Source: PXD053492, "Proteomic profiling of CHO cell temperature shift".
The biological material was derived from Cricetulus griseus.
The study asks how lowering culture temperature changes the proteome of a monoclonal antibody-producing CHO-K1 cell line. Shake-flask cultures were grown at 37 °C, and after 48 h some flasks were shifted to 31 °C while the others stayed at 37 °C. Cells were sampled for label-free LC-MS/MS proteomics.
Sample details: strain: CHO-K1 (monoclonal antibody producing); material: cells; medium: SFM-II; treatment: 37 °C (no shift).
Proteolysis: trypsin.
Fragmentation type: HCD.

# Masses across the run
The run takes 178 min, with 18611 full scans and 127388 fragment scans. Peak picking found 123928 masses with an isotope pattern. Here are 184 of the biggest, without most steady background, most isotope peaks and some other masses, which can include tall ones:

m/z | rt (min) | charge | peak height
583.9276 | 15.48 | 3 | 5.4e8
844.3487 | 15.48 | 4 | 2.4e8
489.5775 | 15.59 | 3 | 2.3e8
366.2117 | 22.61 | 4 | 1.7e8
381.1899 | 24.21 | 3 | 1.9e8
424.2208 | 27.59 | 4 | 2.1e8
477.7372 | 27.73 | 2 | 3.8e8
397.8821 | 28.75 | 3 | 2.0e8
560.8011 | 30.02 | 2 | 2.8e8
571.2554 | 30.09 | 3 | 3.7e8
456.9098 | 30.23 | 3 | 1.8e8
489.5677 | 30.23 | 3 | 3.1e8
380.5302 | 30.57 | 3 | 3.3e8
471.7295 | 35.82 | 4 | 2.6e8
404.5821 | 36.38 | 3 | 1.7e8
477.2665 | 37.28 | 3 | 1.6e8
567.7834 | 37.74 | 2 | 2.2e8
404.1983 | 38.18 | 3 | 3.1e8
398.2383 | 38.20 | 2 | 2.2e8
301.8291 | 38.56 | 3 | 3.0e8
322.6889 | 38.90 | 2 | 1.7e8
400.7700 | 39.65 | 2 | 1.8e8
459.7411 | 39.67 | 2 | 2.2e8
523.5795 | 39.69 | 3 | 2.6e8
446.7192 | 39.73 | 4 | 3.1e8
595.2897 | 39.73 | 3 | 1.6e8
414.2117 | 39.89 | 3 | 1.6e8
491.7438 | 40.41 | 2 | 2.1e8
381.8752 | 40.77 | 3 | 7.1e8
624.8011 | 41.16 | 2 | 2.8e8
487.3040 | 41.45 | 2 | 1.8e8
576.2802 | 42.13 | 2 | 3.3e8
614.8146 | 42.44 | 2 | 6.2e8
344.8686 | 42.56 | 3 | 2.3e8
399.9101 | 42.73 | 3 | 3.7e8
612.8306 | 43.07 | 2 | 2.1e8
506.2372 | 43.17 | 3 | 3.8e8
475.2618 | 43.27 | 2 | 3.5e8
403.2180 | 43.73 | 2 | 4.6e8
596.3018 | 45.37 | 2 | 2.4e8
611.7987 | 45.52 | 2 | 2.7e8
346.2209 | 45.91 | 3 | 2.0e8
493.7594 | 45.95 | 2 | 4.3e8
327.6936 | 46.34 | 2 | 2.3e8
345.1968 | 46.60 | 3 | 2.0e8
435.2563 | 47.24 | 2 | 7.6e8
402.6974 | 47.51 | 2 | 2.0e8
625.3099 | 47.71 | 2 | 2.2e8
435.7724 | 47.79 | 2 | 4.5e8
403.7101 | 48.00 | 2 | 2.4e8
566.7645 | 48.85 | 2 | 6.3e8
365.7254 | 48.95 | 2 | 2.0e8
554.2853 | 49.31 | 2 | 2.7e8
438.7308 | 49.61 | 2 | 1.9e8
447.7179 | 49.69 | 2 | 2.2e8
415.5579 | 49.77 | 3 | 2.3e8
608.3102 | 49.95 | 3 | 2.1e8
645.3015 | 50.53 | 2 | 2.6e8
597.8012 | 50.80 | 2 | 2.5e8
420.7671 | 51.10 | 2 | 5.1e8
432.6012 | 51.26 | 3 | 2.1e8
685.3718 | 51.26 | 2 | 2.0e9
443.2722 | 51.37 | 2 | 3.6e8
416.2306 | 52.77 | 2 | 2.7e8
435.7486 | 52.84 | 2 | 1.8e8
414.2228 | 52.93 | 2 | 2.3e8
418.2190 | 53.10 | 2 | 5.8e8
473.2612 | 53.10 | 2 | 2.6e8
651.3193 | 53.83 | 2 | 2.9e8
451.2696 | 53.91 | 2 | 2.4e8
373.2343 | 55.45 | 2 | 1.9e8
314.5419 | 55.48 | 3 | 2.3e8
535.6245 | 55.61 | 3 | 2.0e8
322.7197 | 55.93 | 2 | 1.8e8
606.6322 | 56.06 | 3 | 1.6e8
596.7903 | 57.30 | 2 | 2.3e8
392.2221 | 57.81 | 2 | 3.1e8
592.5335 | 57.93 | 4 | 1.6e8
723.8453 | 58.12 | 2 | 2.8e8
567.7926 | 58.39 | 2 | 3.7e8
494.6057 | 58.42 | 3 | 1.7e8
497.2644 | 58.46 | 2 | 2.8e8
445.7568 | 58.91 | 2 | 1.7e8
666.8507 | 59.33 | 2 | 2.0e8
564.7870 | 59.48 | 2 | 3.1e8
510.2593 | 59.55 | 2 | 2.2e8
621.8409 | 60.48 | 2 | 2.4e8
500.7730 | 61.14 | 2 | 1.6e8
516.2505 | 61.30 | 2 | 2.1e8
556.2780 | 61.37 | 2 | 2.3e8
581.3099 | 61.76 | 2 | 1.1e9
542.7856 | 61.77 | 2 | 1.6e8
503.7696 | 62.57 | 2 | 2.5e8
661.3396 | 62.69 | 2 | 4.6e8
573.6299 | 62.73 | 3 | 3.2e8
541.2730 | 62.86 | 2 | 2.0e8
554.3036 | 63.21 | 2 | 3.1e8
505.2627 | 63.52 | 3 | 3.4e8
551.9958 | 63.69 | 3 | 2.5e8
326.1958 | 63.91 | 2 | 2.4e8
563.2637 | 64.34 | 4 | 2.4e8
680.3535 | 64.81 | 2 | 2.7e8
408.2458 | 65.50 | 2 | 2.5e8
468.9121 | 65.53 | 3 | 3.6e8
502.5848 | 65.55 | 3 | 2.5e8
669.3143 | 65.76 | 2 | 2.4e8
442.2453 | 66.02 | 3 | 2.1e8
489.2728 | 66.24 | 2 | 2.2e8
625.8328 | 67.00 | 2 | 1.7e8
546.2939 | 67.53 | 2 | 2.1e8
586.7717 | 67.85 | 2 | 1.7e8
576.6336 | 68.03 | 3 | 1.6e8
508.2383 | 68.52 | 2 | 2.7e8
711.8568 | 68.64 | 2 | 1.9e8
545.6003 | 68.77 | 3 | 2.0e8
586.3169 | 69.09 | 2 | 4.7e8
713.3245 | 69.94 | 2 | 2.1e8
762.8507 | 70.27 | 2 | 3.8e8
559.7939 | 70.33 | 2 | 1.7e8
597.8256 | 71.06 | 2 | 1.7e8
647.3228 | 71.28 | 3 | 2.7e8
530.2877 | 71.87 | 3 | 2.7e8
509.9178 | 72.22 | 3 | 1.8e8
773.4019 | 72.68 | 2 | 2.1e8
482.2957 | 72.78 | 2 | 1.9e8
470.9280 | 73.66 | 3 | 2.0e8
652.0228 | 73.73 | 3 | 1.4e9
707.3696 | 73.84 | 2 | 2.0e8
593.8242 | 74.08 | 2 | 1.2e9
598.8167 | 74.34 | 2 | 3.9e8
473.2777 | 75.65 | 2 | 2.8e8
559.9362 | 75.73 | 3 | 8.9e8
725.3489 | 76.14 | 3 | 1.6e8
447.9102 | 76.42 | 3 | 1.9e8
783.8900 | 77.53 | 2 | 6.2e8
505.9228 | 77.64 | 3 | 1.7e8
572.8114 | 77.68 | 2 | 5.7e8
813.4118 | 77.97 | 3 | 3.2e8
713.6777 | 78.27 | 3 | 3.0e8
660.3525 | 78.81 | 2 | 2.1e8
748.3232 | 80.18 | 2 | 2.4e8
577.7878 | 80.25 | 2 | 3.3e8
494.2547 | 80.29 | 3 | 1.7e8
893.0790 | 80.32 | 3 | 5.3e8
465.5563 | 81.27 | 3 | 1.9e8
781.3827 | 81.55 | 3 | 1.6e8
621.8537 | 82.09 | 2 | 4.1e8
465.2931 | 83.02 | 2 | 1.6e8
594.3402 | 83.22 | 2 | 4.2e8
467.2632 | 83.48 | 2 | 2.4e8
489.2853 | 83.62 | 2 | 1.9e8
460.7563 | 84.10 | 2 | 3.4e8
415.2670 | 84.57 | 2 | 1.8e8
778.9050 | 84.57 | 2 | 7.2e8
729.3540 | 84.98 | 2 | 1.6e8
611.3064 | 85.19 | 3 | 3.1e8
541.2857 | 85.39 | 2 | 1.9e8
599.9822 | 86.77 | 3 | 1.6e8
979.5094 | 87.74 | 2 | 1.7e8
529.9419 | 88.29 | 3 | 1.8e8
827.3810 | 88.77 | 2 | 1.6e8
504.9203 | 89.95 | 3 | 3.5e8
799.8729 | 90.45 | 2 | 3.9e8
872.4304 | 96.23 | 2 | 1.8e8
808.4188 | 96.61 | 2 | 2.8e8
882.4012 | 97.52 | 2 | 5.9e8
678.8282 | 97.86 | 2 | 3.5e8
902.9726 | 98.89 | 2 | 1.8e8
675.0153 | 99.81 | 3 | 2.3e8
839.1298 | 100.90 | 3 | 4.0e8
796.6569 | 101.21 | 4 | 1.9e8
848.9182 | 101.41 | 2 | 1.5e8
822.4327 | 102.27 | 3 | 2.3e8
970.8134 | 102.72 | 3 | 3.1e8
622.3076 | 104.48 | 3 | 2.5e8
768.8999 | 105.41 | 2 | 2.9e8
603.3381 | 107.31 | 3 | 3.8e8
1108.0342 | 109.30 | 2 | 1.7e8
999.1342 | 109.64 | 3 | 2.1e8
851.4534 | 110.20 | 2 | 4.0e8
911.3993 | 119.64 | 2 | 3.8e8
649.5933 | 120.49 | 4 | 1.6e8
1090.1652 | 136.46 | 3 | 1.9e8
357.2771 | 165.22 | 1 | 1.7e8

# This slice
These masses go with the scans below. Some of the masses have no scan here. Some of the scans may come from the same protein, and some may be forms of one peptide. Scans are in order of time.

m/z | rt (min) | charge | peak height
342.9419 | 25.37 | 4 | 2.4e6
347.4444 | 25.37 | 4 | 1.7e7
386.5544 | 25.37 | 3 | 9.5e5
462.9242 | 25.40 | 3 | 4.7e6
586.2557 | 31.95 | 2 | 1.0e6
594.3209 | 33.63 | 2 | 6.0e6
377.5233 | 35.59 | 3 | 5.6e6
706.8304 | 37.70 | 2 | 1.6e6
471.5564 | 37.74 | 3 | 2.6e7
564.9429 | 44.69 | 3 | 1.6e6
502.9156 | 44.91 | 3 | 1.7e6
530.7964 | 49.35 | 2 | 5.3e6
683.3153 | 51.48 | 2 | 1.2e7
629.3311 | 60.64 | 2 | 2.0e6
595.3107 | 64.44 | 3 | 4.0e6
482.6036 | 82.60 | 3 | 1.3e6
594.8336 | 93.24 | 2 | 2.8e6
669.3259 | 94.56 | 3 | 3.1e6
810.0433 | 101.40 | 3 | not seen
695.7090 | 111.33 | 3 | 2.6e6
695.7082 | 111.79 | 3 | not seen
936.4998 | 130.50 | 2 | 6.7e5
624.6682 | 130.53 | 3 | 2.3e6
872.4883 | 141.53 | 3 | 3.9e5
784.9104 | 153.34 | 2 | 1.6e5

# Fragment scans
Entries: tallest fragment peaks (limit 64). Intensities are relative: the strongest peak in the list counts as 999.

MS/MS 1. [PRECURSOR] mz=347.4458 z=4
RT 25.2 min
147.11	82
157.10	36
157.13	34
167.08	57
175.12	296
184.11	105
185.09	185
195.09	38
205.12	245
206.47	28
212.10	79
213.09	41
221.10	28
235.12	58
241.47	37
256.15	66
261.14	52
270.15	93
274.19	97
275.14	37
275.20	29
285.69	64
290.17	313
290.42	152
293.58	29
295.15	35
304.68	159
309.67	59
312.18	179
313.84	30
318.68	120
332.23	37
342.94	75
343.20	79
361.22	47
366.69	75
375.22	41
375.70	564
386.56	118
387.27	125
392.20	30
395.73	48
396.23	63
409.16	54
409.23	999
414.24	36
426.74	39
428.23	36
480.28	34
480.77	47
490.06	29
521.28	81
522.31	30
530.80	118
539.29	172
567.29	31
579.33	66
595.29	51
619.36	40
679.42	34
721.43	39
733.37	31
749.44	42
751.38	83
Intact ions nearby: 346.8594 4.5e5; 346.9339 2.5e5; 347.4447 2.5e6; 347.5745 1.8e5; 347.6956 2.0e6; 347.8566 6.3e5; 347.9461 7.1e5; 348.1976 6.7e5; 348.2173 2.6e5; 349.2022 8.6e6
Interpreted peaks: 175.12 is y1+; 312.18 is y2+; 409.23 is y3+; 205.12 is y3++; 619.36 is y5+; 480.28 is y8++; 530.80 is y9++; 579.33 is y10++; 386.56 is y10+++; 290.17 is y10++++; 295.15 is y2-NH3+; 392.20 is y3-NH3+; 212.10 is b2-H2O+; 213.09 is b2-NH3+; 567.29 is b5-NH3+; 751.38 is b7-NH3+; 375.70 is b7-H2O++; 480.77 is b9-H2O++; 342.94 is parent-H2O++++; 157.10 is int(PS-CO); 167.08 is int(PS-H2O); 185.09 is int(PS); 235.12 is int(PH); 539.29 is int(PTRPS); 290.42 is y10++++ iso1; 343.20 is parent-H2O++++ iso1
Proposed peptide: QTPTRPSPLPHR [99%]
Source protein: KH domain-containing, RNA-binding, signal transduction-associated protein 1 (Khdrbs1, G3H953)

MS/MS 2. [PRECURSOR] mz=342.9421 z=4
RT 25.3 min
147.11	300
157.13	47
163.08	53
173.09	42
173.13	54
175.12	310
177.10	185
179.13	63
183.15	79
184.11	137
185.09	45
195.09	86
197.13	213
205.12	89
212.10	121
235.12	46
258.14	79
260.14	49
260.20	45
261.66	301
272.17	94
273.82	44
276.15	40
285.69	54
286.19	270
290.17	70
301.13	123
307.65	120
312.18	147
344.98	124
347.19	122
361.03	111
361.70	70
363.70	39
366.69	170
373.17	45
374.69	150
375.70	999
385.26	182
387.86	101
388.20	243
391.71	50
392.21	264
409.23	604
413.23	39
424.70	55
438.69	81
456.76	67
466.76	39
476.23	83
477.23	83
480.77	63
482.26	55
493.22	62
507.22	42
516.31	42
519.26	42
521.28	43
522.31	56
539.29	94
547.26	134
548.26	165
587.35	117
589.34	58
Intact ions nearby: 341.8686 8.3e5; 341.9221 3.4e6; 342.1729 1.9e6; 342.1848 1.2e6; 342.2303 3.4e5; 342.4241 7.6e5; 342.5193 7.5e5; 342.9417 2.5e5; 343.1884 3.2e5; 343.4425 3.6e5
Interpreted peaks: 175.12 is y1+; 312.18 is y2+; 409.23 is y3+; 205.12 is y3++; 522.31 is y4+; 261.66 is y4++; 290.17 is y10++++; 212.10 is b2+; 375.70 is b7++; 480.77 is b9++; 366.69 is b7-H2O++; 184.11 is a2+; 185.09 is int(PS); 235.12 is int(PH); 539.29 is int(PTRPS)
Proposed peptide: QT(-h2o)PTRPSPLPHR [45%]; alternatively QTPT(-h2o)RPSPLPHR [25%]; alternatively QTPTRPS(-h2o)PLPHR [15%]; alternatively something else [15%]
The doubt is over which residue is modified.
Source protein: KH domain-containing, RNA-binding, signal transduction-associated protein 1 (Khdrbs1, G3H953)

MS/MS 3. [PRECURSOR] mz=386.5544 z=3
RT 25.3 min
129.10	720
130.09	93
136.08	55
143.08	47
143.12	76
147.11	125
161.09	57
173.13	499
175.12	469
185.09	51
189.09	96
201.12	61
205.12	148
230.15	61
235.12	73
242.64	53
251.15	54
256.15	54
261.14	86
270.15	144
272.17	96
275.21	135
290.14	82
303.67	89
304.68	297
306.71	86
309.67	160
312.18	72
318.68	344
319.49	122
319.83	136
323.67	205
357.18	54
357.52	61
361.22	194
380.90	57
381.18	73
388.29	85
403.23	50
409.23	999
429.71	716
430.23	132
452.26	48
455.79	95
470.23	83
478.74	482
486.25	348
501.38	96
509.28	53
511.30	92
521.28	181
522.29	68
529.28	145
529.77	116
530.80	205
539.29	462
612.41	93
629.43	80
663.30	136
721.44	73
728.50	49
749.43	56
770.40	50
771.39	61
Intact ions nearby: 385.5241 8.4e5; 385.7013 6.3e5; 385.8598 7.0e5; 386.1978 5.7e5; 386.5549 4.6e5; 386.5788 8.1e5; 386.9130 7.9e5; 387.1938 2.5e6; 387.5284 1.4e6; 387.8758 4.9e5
Against scan 1, this peptide measures about 229.11 Da lighter. The two peak together, so the shorter may have broken off the longer in the ion source. The peaks in common include scan 1's y1+, y2+, y3+, y3++ and y9++.
Interpreted peaks: 175.12 is y1+; 312.18 is y2+; 409.23 is y3+; 205.12 is y3++; 530.80 is y9++; 452.26 is b4+; 539.29 is b5+; 270.15 is b5++; 318.68 is b6++; 749.43 is b7+; 522.29 is y9-NH3++; 521.28 is b5-H2O+; 261.14 is b5-H2O++; 309.67 is b6-H2O++; 511.30 is a5+
Proposed peptide: PTRPSPLPHR [99%]
Source protein: KH domain-containing, RNA-binding, signal transduction-associated protein 1 (Khdrbs1, G3H953)

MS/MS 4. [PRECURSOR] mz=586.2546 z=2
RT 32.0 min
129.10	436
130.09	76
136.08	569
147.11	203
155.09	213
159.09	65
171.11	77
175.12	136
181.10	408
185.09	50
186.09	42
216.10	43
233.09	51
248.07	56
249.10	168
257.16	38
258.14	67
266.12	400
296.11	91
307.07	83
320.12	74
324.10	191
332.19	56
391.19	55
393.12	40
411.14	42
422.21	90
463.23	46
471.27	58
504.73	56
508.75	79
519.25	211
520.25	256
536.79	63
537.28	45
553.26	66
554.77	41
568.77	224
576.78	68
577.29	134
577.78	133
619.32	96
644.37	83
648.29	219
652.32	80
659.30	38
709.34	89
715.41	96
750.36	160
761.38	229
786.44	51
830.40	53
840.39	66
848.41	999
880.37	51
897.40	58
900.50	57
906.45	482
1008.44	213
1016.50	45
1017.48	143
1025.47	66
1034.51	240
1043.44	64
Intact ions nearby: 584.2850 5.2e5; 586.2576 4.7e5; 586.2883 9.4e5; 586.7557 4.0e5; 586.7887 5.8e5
Interpreted peaks: 175.12 is y1+; 391.19 is y3+; 519.25 is y4+; 648.29 is y5+; 761.38 is y6+; 848.41 is y7+; 1008.44 is y8+; 504.73 is y8++; 324.10 is b2+; 411.14 is b3+; 830.40 is y7-H2O+; 393.12 is b3-H2O+; 296.11 is a2+; 136.08 is imm. Y
Proposed peptide: YC(cam)SLEQSER [99%]
Source protein: Snurportin-1 (Snupn, A0A8C2LGB4)

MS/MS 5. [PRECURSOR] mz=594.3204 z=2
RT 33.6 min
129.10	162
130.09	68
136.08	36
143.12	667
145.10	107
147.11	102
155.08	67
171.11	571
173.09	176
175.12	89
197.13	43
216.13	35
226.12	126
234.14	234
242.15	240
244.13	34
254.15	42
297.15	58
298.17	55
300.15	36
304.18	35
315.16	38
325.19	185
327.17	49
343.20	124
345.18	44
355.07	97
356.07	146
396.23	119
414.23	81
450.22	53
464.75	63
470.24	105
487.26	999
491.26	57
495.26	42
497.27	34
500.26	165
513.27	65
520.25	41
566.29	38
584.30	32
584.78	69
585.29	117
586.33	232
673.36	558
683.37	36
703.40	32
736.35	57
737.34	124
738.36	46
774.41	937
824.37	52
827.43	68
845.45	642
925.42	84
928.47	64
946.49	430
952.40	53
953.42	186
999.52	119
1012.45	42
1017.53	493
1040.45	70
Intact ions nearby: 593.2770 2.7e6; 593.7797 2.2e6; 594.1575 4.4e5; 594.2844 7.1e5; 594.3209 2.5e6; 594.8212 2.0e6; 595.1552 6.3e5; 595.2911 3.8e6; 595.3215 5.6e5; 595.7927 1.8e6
Interpreted peaks: 175.12 is y1+; 487.26 is y4+; 586.33 is y5+; 673.36 is y6+; 774.41 is y7+; 845.45 is y8+; 946.49 is y9+; 1017.53 is y10+; 171.11 is b2+; 242.15 is b3+; 343.20 is b4+; 414.23 is b5+; 470.24 is y4-NH3+; 827.43 is y8-H2O+; 928.47 is y9-H2O+; 464.75 is y9-H2O++; 999.52 is y10-H2O+; 500.26 is y10-H2O++; 325.19 is b4-H2O+; 396.23 is b5-H2O+; 497.27 is b6-H2O+; 584.30 is b7-H2O+; 683.37 is b8-H2O+; 143.12 is a2+; 145.10 is int(AT-CO); 155.08 is int(AT-H2O); 173.09 is int(AT); 197.13 is int(VP); 226.12 is int(ATA-H2O); 244.13 is int(ATA); 345.18 is int(ATAT)
Proposed peptide: AVATATSVPSQR [99%]
Source protein: Apoptosis-associated speck-like protein containing a CARD (LOC100757158, A0A061IB78)

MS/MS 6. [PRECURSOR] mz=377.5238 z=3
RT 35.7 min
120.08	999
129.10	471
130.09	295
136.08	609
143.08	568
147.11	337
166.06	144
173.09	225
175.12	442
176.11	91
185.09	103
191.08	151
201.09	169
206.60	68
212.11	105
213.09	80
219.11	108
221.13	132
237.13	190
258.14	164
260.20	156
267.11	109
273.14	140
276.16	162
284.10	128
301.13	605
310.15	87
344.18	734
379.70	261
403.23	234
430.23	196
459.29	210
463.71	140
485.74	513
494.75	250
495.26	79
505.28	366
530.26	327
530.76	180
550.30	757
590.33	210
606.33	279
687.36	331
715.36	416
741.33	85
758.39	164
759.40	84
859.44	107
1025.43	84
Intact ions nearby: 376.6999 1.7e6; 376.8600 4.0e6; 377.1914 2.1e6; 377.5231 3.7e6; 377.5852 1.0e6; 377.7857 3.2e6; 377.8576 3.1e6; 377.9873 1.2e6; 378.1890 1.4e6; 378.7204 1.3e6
Interpreted peaks: 175.12 is y1+; 403.23 is y3+; 550.30 is y4+; 687.36 is y5+; 344.18 is y5++; 758.39 is y6+; 379.70 is y6++; 859.44 is y7+; 430.23 is y7++; 494.75 is y8++; 530.26 is y9++; 143.08 is b2+; 485.74 is y8-H2O++; 173.09 is int(TA); 201.09 is int(AE); 120.08 is imm. F
Proposed peptide: AAETAHFIDR [99%]
Source protein: Apoptosis-associated speck-like protein containing a CARD (LOC100757158, A0A061IB78)

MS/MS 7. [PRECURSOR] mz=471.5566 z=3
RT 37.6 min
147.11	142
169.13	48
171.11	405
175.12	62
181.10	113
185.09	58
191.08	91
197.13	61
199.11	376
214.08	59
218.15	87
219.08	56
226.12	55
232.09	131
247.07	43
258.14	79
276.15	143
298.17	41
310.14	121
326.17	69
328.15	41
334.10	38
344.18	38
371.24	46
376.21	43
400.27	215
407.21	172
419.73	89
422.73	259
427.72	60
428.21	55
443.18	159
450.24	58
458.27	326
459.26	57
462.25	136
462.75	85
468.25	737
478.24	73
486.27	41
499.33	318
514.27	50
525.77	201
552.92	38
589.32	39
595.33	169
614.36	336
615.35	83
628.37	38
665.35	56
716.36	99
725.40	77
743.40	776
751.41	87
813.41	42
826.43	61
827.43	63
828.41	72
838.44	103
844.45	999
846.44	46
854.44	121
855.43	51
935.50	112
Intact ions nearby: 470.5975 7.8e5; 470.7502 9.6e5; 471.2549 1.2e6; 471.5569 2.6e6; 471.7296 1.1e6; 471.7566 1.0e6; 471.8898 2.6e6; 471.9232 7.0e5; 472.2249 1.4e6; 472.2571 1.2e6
Interpreted peaks: 175.12 is y1+; 458.27 is y4+; 595.33 is y5+; 298.17 is y5++; 751.41 is y7+; 376.21 is y7++; 838.44 is y8+; 419.73 is y8++; 935.50 is y9+; 468.25 is y9++; 525.77 is y10++; 232.09 is b3+; 214.08 is b3-H2O+; 334.10 is int(SMD); 478.24 is int(PSGVH)
Proposed peptide: SGSMDPSGVHPSVR [99%]
Source protein: KH domain-containing, RNA-binding, signal transduction-associated protein 1 (Khdrbs1, G3H953)

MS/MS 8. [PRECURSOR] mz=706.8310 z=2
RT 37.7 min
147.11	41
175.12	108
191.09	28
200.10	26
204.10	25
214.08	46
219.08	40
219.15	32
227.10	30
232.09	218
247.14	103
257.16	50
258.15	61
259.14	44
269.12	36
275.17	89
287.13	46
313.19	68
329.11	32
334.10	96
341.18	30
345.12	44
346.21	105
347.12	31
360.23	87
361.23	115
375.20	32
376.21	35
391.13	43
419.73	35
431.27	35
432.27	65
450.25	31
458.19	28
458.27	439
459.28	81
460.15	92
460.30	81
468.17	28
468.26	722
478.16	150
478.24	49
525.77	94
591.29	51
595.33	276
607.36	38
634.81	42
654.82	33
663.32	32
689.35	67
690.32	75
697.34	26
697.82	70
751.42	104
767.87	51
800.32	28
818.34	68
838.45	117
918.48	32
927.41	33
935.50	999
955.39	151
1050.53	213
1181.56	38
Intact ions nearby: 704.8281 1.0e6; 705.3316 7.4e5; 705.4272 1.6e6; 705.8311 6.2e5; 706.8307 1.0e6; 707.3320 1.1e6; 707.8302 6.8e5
The same neutral mass as scan 7, in a different charge state and at about the same time. Shared peaks include that scan's y5+, y7+, y7++, y8+, y8++, y9+, y9++ and y10++.
Interpreted peaks: 175.12 is y1+; 458.27 is y4+; 595.33 is y5+; 751.42 is y7+; 376.21 is y7++; 838.45 is y8+; 419.73 is y8++; 935.50 is y9+; 468.26 is y9++; 1050.53 is y10+; 525.77 is y10++; 1181.56 is y11+; 591.29 is y11++; 634.81 is y12++; 663.32 is y13++; 232.09 is b3+; 478.16 is b5+; 818.34 is b9+; 955.39 is b10+; 257.16 is y2-NH3+; 918.48 is y9-NH3+; 214.08 is b3-H2O+; 345.12 is b4-H2O+; 460.15 is b5-H2O+; 800.32 is b9-H2O+; 204.10 is a3+; 697.82 is parent-H2O++; 191.09 is int(SM-CO); 219.08 is int(SM); 334.10 is int(SMD); 341.18 is int(PSGV); 391.13 is int(GSMD); 478.24 is int(PSGVH)
Proposed peptide: SGSMDPSGVHPSVR [99%]
Source protein: KH domain-containing, RNA-binding, signal transduction-associated protein 1 (Khdrbs1, G3H953)

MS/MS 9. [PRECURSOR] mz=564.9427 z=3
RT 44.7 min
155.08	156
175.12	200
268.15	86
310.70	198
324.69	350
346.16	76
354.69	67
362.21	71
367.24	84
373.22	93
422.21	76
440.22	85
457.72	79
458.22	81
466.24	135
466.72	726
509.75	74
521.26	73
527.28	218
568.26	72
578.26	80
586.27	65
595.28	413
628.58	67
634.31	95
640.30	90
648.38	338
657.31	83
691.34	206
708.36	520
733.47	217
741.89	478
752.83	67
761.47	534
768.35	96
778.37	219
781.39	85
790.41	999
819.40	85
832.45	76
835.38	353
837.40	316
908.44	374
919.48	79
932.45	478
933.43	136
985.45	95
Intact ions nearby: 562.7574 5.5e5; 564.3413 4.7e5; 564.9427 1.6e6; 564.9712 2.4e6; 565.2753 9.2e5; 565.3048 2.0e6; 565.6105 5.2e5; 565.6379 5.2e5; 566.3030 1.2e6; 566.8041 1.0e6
Interpreted peaks: 175.12 is y1+; 466.24 is y3+; 595.28 is y4+; 708.36 is y5+; 354.69 is y5++; 837.40 is y6+; 908.44 is y7+; 586.27 is b5+; 657.31 is b6+; 985.45 is b9+; 578.26 is y4-NH3+; 691.34 is y5-NH3+; 819.40 is y6-H2O+; 509.75 is y8-H2O++; 440.22 is b4-NH3+; 568.26 is b5-H2O+; 768.35 is b7-NH3+
Proposed peptide: QAKEEAQAEIEQYR [99%]
Source protein: V-type proton ATPase subunit G (Atp6v1g1, G3HHY9)
Further peaks fit a co-eluting peptide: LPSRPPLPGSGGSQSGAK (3+), giving 634.31 is y7+; 648.38 is b6+; 761.47 is b7+; 778.37 is y9+; 835.38 is y10+

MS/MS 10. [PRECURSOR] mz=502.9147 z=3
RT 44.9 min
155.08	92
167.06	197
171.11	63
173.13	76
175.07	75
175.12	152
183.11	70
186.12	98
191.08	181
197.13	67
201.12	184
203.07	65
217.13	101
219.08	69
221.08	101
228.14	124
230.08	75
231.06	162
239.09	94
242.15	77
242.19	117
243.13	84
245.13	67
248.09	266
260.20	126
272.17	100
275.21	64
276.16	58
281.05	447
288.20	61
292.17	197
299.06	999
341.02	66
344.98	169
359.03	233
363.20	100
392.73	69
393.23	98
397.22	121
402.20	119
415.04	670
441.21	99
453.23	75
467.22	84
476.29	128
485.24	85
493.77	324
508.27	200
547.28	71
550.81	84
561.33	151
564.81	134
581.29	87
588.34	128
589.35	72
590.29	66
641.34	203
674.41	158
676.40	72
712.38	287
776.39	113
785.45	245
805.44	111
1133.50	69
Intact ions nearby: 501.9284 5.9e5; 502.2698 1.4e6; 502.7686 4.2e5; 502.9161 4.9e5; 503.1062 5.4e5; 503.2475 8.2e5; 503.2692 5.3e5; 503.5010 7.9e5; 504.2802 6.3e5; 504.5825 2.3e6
Interpreted peaks: 248.09 is y2+; 242.19 is b2+; 508.27 is b10++; 564.81 is b11++; 230.08 is y2-H2O+; 231.06 is y2-NH3+
Proposed peptide: LKSPPHSPGNLMDN [90%]
Source protein: Snurportin-1 (Snupn, A0A8C2LGB4)

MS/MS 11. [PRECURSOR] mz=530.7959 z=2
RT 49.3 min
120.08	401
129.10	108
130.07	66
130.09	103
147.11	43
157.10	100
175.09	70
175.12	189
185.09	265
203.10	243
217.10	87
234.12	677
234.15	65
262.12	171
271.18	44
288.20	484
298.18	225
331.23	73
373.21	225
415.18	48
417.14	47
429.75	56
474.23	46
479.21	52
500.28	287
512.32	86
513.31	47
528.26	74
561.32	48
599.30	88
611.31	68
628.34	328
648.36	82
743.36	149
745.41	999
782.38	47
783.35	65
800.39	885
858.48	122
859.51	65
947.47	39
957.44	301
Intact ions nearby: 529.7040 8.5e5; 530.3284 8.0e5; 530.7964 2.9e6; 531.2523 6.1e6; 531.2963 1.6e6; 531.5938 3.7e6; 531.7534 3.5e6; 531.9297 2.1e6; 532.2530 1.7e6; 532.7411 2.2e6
Interpreted peaks: 147.11 is y1+; 331.23 is y3+; 561.32 is y5+; 648.36 is y6+; 745.41 is y7+; 373.21 is y7++; 858.48 is y8+; 429.75 is y8++; 203.10 is b2+; 500.28 is b5+; 129.10 is y1-H2O+; 130.09 is y1-NH3+; 185.09 is b2-H2O+; 298.18 is b3-H2O+; 528.26 is int(PSTEL)
Proposed peptide: TTIPSTELAK [99%]
Source protein: 26S proteasome non-ATPase regulatory subunit 8 (Psmd8, A0A9J7GI07)

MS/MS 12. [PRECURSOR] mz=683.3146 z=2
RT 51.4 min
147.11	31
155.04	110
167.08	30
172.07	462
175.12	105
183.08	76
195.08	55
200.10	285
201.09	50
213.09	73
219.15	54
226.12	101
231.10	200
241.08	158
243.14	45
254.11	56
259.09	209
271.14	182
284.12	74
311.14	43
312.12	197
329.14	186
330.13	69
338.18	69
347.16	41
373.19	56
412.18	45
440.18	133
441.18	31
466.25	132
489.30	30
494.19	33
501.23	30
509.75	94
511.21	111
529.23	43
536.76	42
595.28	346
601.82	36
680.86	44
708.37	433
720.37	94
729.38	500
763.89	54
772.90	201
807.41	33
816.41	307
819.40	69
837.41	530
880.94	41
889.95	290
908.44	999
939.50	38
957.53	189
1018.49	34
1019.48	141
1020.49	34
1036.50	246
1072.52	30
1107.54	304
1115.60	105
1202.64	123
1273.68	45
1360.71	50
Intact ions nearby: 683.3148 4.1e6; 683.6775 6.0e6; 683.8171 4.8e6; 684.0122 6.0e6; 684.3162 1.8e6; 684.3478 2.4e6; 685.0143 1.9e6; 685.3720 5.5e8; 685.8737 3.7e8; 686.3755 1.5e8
Relative to scan 9, this peptide measures about 327.19 Da lighter. Shared peaks include that scan's y1+, y4+, y5+, y6+ and y7+. Moved by the same mass: scan 9's b6+ to 330.13 (b3+ here).
Interpreted peaks: 175.12 is y1+; 338.18 is y2+; 595.28 is y4+; 708.37 is y5+; 837.41 is y6+; 908.44 is y7+; 1036.50 is y8+; 1107.54 is y9+; 259.09 is b2+; 330.13 is b3+; 529.23 is b5+; 819.40 is y6-H2O+; 1018.49 is y8-H2O+; 1019.48 is y8-NH3+; 509.75 is y8-H2O++; 241.08 is b2-H2O+; 312.12 is b3-H2O+; 440.18 is b4-H2O+; 511.21 is b5-H2O+; 231.10 is a2+; 183.08 is int(EA-H2O); 200.10 is int(AQ); 201.09 is int(EA); 311.14 is int(EAQ-H2O); 329.14 is int(EAQ)
Proposed peptide: EEAQAEIEQYR [99%]
Source protein: V-type proton ATPase subunit G (Atp6v1g1, G3HHY9)
Further peaks fit a co-eluting peptide: GNVFSSPSASGTPNKETAGLK (3+), giving 147.11 is y1+; 172.07 is b2+; 271.14 is b3+; 489.30 is y5+; 957.53 is y9+; 1115.60 is y11+; 1202.64 is y12+; 1273.68 is y13+

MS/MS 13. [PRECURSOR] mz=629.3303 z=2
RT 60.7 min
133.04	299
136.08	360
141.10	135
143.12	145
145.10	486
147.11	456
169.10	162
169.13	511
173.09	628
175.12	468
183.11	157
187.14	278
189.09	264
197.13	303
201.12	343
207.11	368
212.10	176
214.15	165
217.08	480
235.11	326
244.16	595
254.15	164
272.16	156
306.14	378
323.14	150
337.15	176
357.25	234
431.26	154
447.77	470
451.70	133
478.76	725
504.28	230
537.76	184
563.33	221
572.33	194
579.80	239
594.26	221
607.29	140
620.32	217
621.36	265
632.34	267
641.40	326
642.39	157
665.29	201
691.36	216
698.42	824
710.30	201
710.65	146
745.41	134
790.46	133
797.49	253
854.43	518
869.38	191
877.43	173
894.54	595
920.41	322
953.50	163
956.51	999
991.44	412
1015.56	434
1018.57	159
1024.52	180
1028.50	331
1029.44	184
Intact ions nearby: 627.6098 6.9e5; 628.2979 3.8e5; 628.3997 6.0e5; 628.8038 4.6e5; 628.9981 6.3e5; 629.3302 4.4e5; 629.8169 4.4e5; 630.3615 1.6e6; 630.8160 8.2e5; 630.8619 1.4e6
Interpreted peaks: 175.12 is y1+; 504.28 is y4+; 632.34 is y5+; 745.41 is y6+; 956.51 is y8+; 478.76 is y8++; 173.09 is b2+; 145.10 is a2+; 620.32 is parent-H2O++
Proposed peptide: TAEPNLQSLER [90%]
Source protein: Protein tweety homolog (Ttyh3, A0A9J7FXY0)
Further peaks fit a co-eluting peptide: LPHGDSPSEAPVGPLGQVK (3+), giving 147.11 is y1+; 431.26 is y4+; 607.29 is b6+; 641.40 is y6+; 698.42 is y7+; 894.54 is y9+; 920.41 is b9+; 991.44 is b10+

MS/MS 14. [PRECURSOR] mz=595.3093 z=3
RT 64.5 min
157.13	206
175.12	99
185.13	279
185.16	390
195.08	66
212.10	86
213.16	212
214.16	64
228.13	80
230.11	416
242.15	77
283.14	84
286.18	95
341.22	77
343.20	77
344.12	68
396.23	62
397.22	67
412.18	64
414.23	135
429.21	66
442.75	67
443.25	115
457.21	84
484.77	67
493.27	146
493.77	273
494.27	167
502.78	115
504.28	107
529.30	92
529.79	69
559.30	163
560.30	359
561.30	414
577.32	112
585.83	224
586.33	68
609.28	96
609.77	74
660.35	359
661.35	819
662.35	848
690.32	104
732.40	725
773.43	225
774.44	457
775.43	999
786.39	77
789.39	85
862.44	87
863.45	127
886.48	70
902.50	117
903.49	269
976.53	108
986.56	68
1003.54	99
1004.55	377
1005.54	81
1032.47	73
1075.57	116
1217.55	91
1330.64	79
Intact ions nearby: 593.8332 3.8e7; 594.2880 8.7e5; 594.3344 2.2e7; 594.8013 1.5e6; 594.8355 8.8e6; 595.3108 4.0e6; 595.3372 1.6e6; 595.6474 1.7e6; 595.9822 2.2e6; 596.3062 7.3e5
Interpreted peaks: 690.32 is y5+; 789.39 is y6+; 1032.47 is y8+; 1217.55 is y10+; 609.28 is y10++; 1330.64 is y11+; 786.39 is y13++; 213.16 is b2+; 341.22 is b3+; 185.16 is a2+
Proposed peptide: IVQLLGQNEVDYHQK [90%]
Source protein: Uridine-cytidine kinase (Uck2, A0A8C2LGQ9)
Further peaks fit a co-eluting peptide: LATQLTGPVMR (2+), giving 175.12 is y1+; 185.13 is b2+; 286.18 is b3+; 414.23 is b4+; 559.30 is y5+; 660.35 is y6+; 773.43 is y7+

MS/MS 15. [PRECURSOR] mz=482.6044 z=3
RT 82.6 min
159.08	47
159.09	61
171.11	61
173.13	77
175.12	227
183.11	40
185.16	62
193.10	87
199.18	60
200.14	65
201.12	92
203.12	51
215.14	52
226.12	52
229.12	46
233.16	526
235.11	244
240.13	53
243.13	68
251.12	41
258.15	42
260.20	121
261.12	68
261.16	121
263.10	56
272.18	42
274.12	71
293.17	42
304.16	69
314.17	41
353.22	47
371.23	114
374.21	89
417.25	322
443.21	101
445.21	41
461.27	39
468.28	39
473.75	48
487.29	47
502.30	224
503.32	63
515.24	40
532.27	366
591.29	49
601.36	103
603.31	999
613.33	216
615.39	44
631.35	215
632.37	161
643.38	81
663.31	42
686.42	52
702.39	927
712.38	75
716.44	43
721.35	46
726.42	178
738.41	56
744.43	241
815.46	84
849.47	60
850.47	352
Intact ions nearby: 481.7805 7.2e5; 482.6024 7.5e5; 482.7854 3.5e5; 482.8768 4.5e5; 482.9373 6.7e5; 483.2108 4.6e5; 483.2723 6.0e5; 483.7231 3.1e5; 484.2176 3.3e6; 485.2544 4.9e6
Interpreted peaks: 175.12 is y1+; 304.16 is y2+; 417.25 is y3+; 532.27 is y4+; 603.31 is y5+; 815.46 is y7+; 258.15 is b2+; 371.23 is b3+; 468.28 is b4+; 631.35 is b5+; 744.43 is b6+; 515.24 is y4-NH3+; 240.13 is b2-H2O+; 353.22 is b3-H2O+; 613.33 is b5-H2O+; 726.42 is b6-H2O+; 374.21 is int(LPY); 487.29 is int(LPYL); 502.30 is int(KLPY)
Proposed peptide: EKLPYLVADLER [99%]
Source protein: Apoptosis-associated speck-like protein containing a CARD (LOC100757158, A0A061IB78)

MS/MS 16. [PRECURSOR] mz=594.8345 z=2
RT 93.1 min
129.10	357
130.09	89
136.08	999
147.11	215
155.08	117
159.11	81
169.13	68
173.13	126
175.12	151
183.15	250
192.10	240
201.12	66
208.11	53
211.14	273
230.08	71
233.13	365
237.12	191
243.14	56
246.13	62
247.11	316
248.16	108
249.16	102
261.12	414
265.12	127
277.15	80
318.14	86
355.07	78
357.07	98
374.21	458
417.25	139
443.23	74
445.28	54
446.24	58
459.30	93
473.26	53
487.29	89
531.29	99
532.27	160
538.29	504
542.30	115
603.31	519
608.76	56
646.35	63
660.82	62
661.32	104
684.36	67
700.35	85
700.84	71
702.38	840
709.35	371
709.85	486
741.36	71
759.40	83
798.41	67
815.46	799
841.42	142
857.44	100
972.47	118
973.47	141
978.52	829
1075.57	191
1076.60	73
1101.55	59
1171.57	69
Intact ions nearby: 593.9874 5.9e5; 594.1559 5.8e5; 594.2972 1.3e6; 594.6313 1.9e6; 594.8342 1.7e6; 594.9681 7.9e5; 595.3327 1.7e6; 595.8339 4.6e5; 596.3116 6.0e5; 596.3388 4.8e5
Against scan 15, this peptide measures about 257.14 Da lighter. The peaks in common include that scan's y1+, y3+, y4+, y5+ and y7+. Moved by the same mass: that scan's b4+ to 211.14 (b2+ here), b5+ to 374.21 (b3+ here), b6+ to 487.29 (b4+ here).
Interpreted peaks: 175.12 is y1+; 417.25 is y3+; 532.27 is y4+; 603.31 is y5+; 702.38 is y6+; 815.46 is y7+; 978.52 is y8+; 1075.57 is y9+; 538.29 is y9++; 211.14 is b2+; 374.21 is b3+; 487.29 is b4+; 684.36 is y6-H2O+; 183.15 is a2+; 459.30 is a4+; 233.13 is int(PY-CO); 243.14 is int(LE); 261.12 is int(PY); 277.15 is int(YL); 136.08 is imm. Y
Proposed peptide: LPYLVADLER [99%]
Source protein: Apoptosis-associated speck-like protein containing a CARD (LOC100757158, A0A061IB78)

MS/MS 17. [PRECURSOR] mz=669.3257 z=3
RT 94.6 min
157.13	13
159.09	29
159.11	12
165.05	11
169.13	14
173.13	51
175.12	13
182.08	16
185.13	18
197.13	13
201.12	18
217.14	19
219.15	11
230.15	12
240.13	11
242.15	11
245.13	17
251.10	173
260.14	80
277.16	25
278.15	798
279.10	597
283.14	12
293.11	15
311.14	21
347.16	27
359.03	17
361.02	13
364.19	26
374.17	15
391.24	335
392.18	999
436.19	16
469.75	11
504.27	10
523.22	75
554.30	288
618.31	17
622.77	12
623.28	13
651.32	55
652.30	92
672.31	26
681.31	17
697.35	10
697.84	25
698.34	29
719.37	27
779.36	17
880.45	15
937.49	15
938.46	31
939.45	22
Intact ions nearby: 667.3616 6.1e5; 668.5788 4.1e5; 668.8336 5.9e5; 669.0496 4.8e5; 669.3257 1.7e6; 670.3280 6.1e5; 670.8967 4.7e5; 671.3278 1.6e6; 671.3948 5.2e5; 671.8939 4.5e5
Interpreted peaks: no ion series assigned
Proposed peptide: no confident match

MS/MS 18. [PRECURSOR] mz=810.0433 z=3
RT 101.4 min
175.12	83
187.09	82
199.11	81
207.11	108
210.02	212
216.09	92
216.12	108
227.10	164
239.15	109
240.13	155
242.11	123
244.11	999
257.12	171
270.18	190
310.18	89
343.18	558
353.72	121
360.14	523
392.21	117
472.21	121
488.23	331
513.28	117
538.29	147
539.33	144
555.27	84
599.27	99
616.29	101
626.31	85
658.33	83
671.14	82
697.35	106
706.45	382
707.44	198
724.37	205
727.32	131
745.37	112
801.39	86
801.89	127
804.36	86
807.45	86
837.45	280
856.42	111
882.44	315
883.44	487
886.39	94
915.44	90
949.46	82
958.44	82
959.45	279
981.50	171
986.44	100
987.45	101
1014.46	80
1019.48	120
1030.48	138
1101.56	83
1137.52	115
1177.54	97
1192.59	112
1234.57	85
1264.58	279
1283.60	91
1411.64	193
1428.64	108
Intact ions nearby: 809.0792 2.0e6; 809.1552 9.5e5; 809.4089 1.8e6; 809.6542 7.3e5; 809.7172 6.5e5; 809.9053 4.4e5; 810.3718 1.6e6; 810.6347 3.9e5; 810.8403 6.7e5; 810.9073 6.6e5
Interpreted peaks: 360.14 is y3+; 488.23 is y4+; 616.29 is y5+; 959.45 is y8+; 1030.48 is y9+; 1177.54 is y10+; 1264.58 is y11+; 958.44 is y16++; 244.11 is b2+; 343.18 is b3+; 513.28 is b5+; 724.37 is b7+; 599.27 is y5-NH3+; 727.32 is y6-NH3+; 1234.57 is b11-NH3+; 216.12 is a2+; 804.36 is parent-NH3+++; 270.18 is int(VLG)
Proposed peptide: GWVLGPNNYYSFASQQQKPED [99%]
Source protein: 26S proteasome non-ATPase regulatory subunit 8 (Psmd8, A0A9J7GI07)

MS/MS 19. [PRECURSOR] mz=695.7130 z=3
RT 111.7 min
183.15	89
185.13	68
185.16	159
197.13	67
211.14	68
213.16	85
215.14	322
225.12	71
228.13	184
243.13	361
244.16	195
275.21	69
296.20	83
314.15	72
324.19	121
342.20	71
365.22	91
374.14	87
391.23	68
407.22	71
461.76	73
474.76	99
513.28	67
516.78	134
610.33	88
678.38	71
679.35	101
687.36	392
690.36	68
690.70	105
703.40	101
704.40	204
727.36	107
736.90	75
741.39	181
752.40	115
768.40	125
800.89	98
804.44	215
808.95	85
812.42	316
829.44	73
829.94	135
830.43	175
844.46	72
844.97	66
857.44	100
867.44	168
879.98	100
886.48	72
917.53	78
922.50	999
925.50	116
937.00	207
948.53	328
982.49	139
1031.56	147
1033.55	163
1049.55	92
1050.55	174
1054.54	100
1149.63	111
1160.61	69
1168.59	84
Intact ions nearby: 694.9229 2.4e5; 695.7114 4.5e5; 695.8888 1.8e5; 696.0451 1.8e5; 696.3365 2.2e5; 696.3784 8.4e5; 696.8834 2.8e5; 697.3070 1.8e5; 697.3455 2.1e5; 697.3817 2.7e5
Interpreted peaks: 275.21 is y2+; 703.40 is y6+; 804.44 is y7+; 917.53 is y8+; 1031.56 is y9+; 1160.61 is y10+; 513.28 is b5+; 741.39 is b7+; 812.42 is b8+; 925.50 is b9+; 1054.54 is b10+; 1168.59 is b11+
Proposed peptide: GRDAILDALENLTADELKK [99%]
Source protein: Apoptosis-associated speck-like protein containing a CARD (LOC100757158, A0A061IB78)

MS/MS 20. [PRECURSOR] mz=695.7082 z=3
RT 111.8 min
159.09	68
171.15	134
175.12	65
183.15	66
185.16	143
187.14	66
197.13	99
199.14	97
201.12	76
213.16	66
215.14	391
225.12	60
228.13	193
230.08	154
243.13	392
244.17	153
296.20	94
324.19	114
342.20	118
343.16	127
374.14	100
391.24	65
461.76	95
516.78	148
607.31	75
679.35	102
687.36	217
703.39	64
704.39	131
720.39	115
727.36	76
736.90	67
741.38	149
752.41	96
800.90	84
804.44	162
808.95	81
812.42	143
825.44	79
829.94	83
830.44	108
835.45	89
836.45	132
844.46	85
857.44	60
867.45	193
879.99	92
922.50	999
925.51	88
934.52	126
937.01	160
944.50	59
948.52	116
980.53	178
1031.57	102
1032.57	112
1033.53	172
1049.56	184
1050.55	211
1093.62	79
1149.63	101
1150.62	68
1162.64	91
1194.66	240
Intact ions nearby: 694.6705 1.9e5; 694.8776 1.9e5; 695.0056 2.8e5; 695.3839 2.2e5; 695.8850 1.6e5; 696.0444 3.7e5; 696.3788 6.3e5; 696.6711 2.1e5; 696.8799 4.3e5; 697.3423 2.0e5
The same precursor as scan 19 and at about the same time. Recurring here: scan 19's b7+, b8+, b9+, y6+, y7+ and y9+.
Interpreted peaks: 703.39 is y6+; 804.44 is y7+; 1031.57 is y9+; 741.38 is b7+; 812.42 is b8+; 925.51 is b9+; 1032.57 is y9+ iso1
Proposed peptide: GRDAILDALENLTADELKK [90%]
Source protein: Apoptosis-associated speck-like protein containing a CARD (LOC100757158, A0A061IB78)

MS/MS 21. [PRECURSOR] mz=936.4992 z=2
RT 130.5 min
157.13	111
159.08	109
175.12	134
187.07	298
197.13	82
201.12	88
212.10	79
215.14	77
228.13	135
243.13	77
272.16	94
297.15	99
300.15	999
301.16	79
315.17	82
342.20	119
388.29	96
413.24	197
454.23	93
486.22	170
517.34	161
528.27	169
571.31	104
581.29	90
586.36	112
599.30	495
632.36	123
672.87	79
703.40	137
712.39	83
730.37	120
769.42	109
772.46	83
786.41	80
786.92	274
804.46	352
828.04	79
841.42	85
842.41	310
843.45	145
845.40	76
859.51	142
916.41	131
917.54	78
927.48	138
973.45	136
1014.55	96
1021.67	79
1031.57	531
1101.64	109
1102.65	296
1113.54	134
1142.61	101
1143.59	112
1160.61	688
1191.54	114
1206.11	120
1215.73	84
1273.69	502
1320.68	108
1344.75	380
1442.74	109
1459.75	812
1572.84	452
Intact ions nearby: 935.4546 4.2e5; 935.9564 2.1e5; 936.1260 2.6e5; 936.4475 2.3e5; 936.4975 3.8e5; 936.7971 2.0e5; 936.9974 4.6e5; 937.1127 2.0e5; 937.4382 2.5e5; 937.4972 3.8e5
Relative to scan 20, this peptide measures about 213.12 Da lighter. Recurring here: scan 20's y6+, y7+ and y9+. Shifted by that mass: that scan's b7+ to 528.27 (b5+ here), b8+ to 599.30 (b6+ here), b9+ to 712.39 (b7+ here).
Interpreted peaks: 388.29 is y3+; 517.34 is y4+; 632.36 is y5+; 703.40 is y6+; 804.46 is y7+; 917.54 is y8+; 1031.57 is y9+; 1160.61 is y10+; 1273.69 is y11+; 1344.75 is y12+; 672.87 is y12++; 1459.75 is y13+; 730.37 is y13++; 1572.84 is y14+; 786.92 is y14++; 843.45 is y15++; 187.07 is b2+; 300.15 is b3+; 413.24 is b4+; 528.27 is b5+; 599.30 is b6+; 712.39 is b7+; 841.42 is b8+; 1014.55 is y9-NH3+; 1142.61 is y10-H2O+; 1143.59 is y10-NH3+; 1442.74 is y13-NH3+; 581.29 is b6-H2O+; 159.08 is a2+; 272.16 is a3+; 571.31 is a6+; 927.48 is parent-H2O++; 197.13 is int(LT-H2O); 215.14 is int(LT); 228.13 is int(NL); 243.13 is int(LE); 342.20 is int(ILD)
Proposed peptide: DAILDALENLTADELKK [99%]
Source protein: Apoptosis-associated speck-like protein containing a CARD (LOC100757158, A0A061IB78)

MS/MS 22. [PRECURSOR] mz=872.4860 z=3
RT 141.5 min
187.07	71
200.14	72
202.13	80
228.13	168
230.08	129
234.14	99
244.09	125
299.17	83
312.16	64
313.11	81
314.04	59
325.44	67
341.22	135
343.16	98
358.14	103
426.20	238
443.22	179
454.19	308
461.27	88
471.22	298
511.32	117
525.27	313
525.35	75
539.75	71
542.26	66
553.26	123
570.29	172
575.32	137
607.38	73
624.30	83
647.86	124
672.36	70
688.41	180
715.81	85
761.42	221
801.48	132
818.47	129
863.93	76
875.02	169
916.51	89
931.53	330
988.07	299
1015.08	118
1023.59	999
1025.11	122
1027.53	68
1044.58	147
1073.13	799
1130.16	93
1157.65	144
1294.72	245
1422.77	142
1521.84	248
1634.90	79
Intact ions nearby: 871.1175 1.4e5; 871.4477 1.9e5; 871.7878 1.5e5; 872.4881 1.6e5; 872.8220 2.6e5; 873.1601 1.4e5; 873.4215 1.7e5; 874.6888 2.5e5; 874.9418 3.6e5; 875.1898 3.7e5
Interpreted peaks: 234.14 is y2+; 461.27 is y5+; 575.32 is y6+; 688.41 is y7+; 801.48 is y8+; 916.51 is y9+; 1044.58 is y10+; 1157.65 is y11+; 1294.72 is y12+; 647.86 is y12++; 1422.77 is y13+; 1521.84 is y14+; 761.42 is y14++; 1634.90 is y15+; 931.53 is y17++; 988.07 is y18++; 1023.59 is y19++; 1073.13 is y20++; 244.09 is b3+; 358.14 is b4+; 471.22 is b5+; 570.29 is b6+; 1027.53 is y10-NH3+; 1015.08 is y19-NH3++; 454.19 is b5-NH3+; 553.26 is b6-NH3+; 624.30 is b7-NH3+; 443.22 is a5+; 187.07 is int(AD); 200.14 is int(NL-CO); 228.13 is int(NL); 230.08 is int(DN); 299.17 is int(AIN); 341.22 is int(INL); 343.16 is int(DNL)
Proposed peptide: GADNLVAINLIVQHIQDILNGGLSK [99%]
Source protein: Uridine-cytidine kinase (Uck2, A0A8C2LGQ9)

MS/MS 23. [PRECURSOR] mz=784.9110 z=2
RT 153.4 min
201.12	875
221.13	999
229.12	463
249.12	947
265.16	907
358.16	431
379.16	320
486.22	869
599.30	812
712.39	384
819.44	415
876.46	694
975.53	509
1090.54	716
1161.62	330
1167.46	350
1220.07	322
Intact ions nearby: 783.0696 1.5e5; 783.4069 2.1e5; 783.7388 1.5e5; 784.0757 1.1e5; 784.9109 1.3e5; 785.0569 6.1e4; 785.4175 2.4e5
Interpreted peaks: 265.16 is y2+; 229.12 is b2+; 358.16 is b3+; 486.22 is b4+; 599.30 is b5+; 712.39 is b6+; 1090.54 is b9+; 201.12 is a2+; 221.13 is int(TF-CO); 249.12 is int(TF); 379.16 is int(SQY)
Proposed peptide: DLEQILSQYITFV [99%]
Source protein: Uridine-cytidine kinase (Uck2, A0A8C2LGQ9)

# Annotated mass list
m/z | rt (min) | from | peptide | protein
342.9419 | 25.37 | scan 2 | QT(-h2o)PTRPSPLPHR (site uncertain) | Khdrbs1
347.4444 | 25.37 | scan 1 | QTPTRPSPLPHR | Khdrbs1
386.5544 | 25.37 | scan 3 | PTRPSPLPHR | Khdrbs1
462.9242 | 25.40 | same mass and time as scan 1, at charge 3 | QTPTRPSPLPHR | Khdrbs1
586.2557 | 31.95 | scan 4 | YC(cam)SLEQSER | Snupn
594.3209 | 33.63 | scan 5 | AVATATSVPSQR | Apoptosis-associated speck-like protein containing a CARD (A0A061IB78)
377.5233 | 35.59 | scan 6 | AAETAHFIDR | Apoptosis-associated speck-like protein containing a CARD (A0A061IB78)
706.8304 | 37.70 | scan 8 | SGSMDPSGVHPSVR | Khdrbs1
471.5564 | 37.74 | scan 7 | SGSMDPSGVHPSVR | Khdrbs1
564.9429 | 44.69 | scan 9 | QAKEEAQAEIEQYR | Atp6v1g1
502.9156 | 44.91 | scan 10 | LKSPPHSPGNLMDN | Snupn
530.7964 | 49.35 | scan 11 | TTIPSTELAK | Psmd8
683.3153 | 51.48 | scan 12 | EEAQAEIEQYR | Atp6v1g1
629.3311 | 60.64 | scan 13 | TAEPNLQSLER | Ttyh3
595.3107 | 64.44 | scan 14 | IVQLLGQNEVDYHQK | Uck2
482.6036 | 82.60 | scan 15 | EKLPYLVADLER | Apoptosis-associated speck-like protein containing a CARD (A0A061IB78)
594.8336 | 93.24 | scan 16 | LPYLVADLER | Apoptosis-associated speck-like protein containing a CARD (A0A061IB78)
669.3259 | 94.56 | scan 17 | not assigned | -
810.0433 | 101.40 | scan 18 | GWVLGPNNYYSFASQQQKPED | Psmd8
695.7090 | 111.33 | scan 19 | GRDAILDALENLTADELKK | Apoptosis-associated speck-like protein containing a CARD (A0A061IB78)
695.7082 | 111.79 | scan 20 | GRDAILDALENLTADELKK | Apoptosis-associated speck-like protein containing a CARD (A0A061IB78)
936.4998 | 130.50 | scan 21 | DAILDALENLTADELKK | Apoptosis-associated speck-like protein containing a CARD (A0A061IB78)
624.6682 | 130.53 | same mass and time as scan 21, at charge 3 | DAILDALENLTADELKK | Apoptosis-associated speck-like protein containing a CARD (A0A061IB78)
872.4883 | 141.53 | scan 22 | GADNLVAINLIVQHIQDILNGGLSK | Uck2
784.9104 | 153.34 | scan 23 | DLEQILSQYITFV | Uck2

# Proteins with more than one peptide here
- Scans 1, 2, 3, 7 and 8: 3 peptides of KH domain-containing, RNA-binding, signal transduction-associated protein 1 (Khdrbs1, G3H953). These scans cover residues 18-43 of its 443 residues.
- Scans 4 and 10: 2 peptides of Snurportin-1 (Snupn, A0A8C2LGB4). These scans cover residues 35-43 and 344-357 of its 357 residues.
- Scans 5, 6, 15, 16, 19, 20 and 21: 6 peptides of Apoptosis-associated speck-like protein containing a CARD (LOC100757158, A0A061IB78). These scans cover residues 2-20, 93-114 and 180-191 of its 192 residues.
- Scans 9 and 12: 2 peptides of V-type proton ATPase subunit G (Atp6v1g1, G3HHY9). These scans cover residues 35-48 of its 118 residues.
- Scans 11 and 18: 2 peptides of 26S proteasome non-ATPase regulatory subunit 8 (Psmd8, A0A9J7GI07). These scans cover residues 375-405 of its 418 residues.
- Scans 14, 22 and 23: 3 peptides of Uridine-cytidine kinase (Uck2, A0A8C2LGQ9). These scans cover residues 40-54, 177-189 and 211-235 of its 261 residues.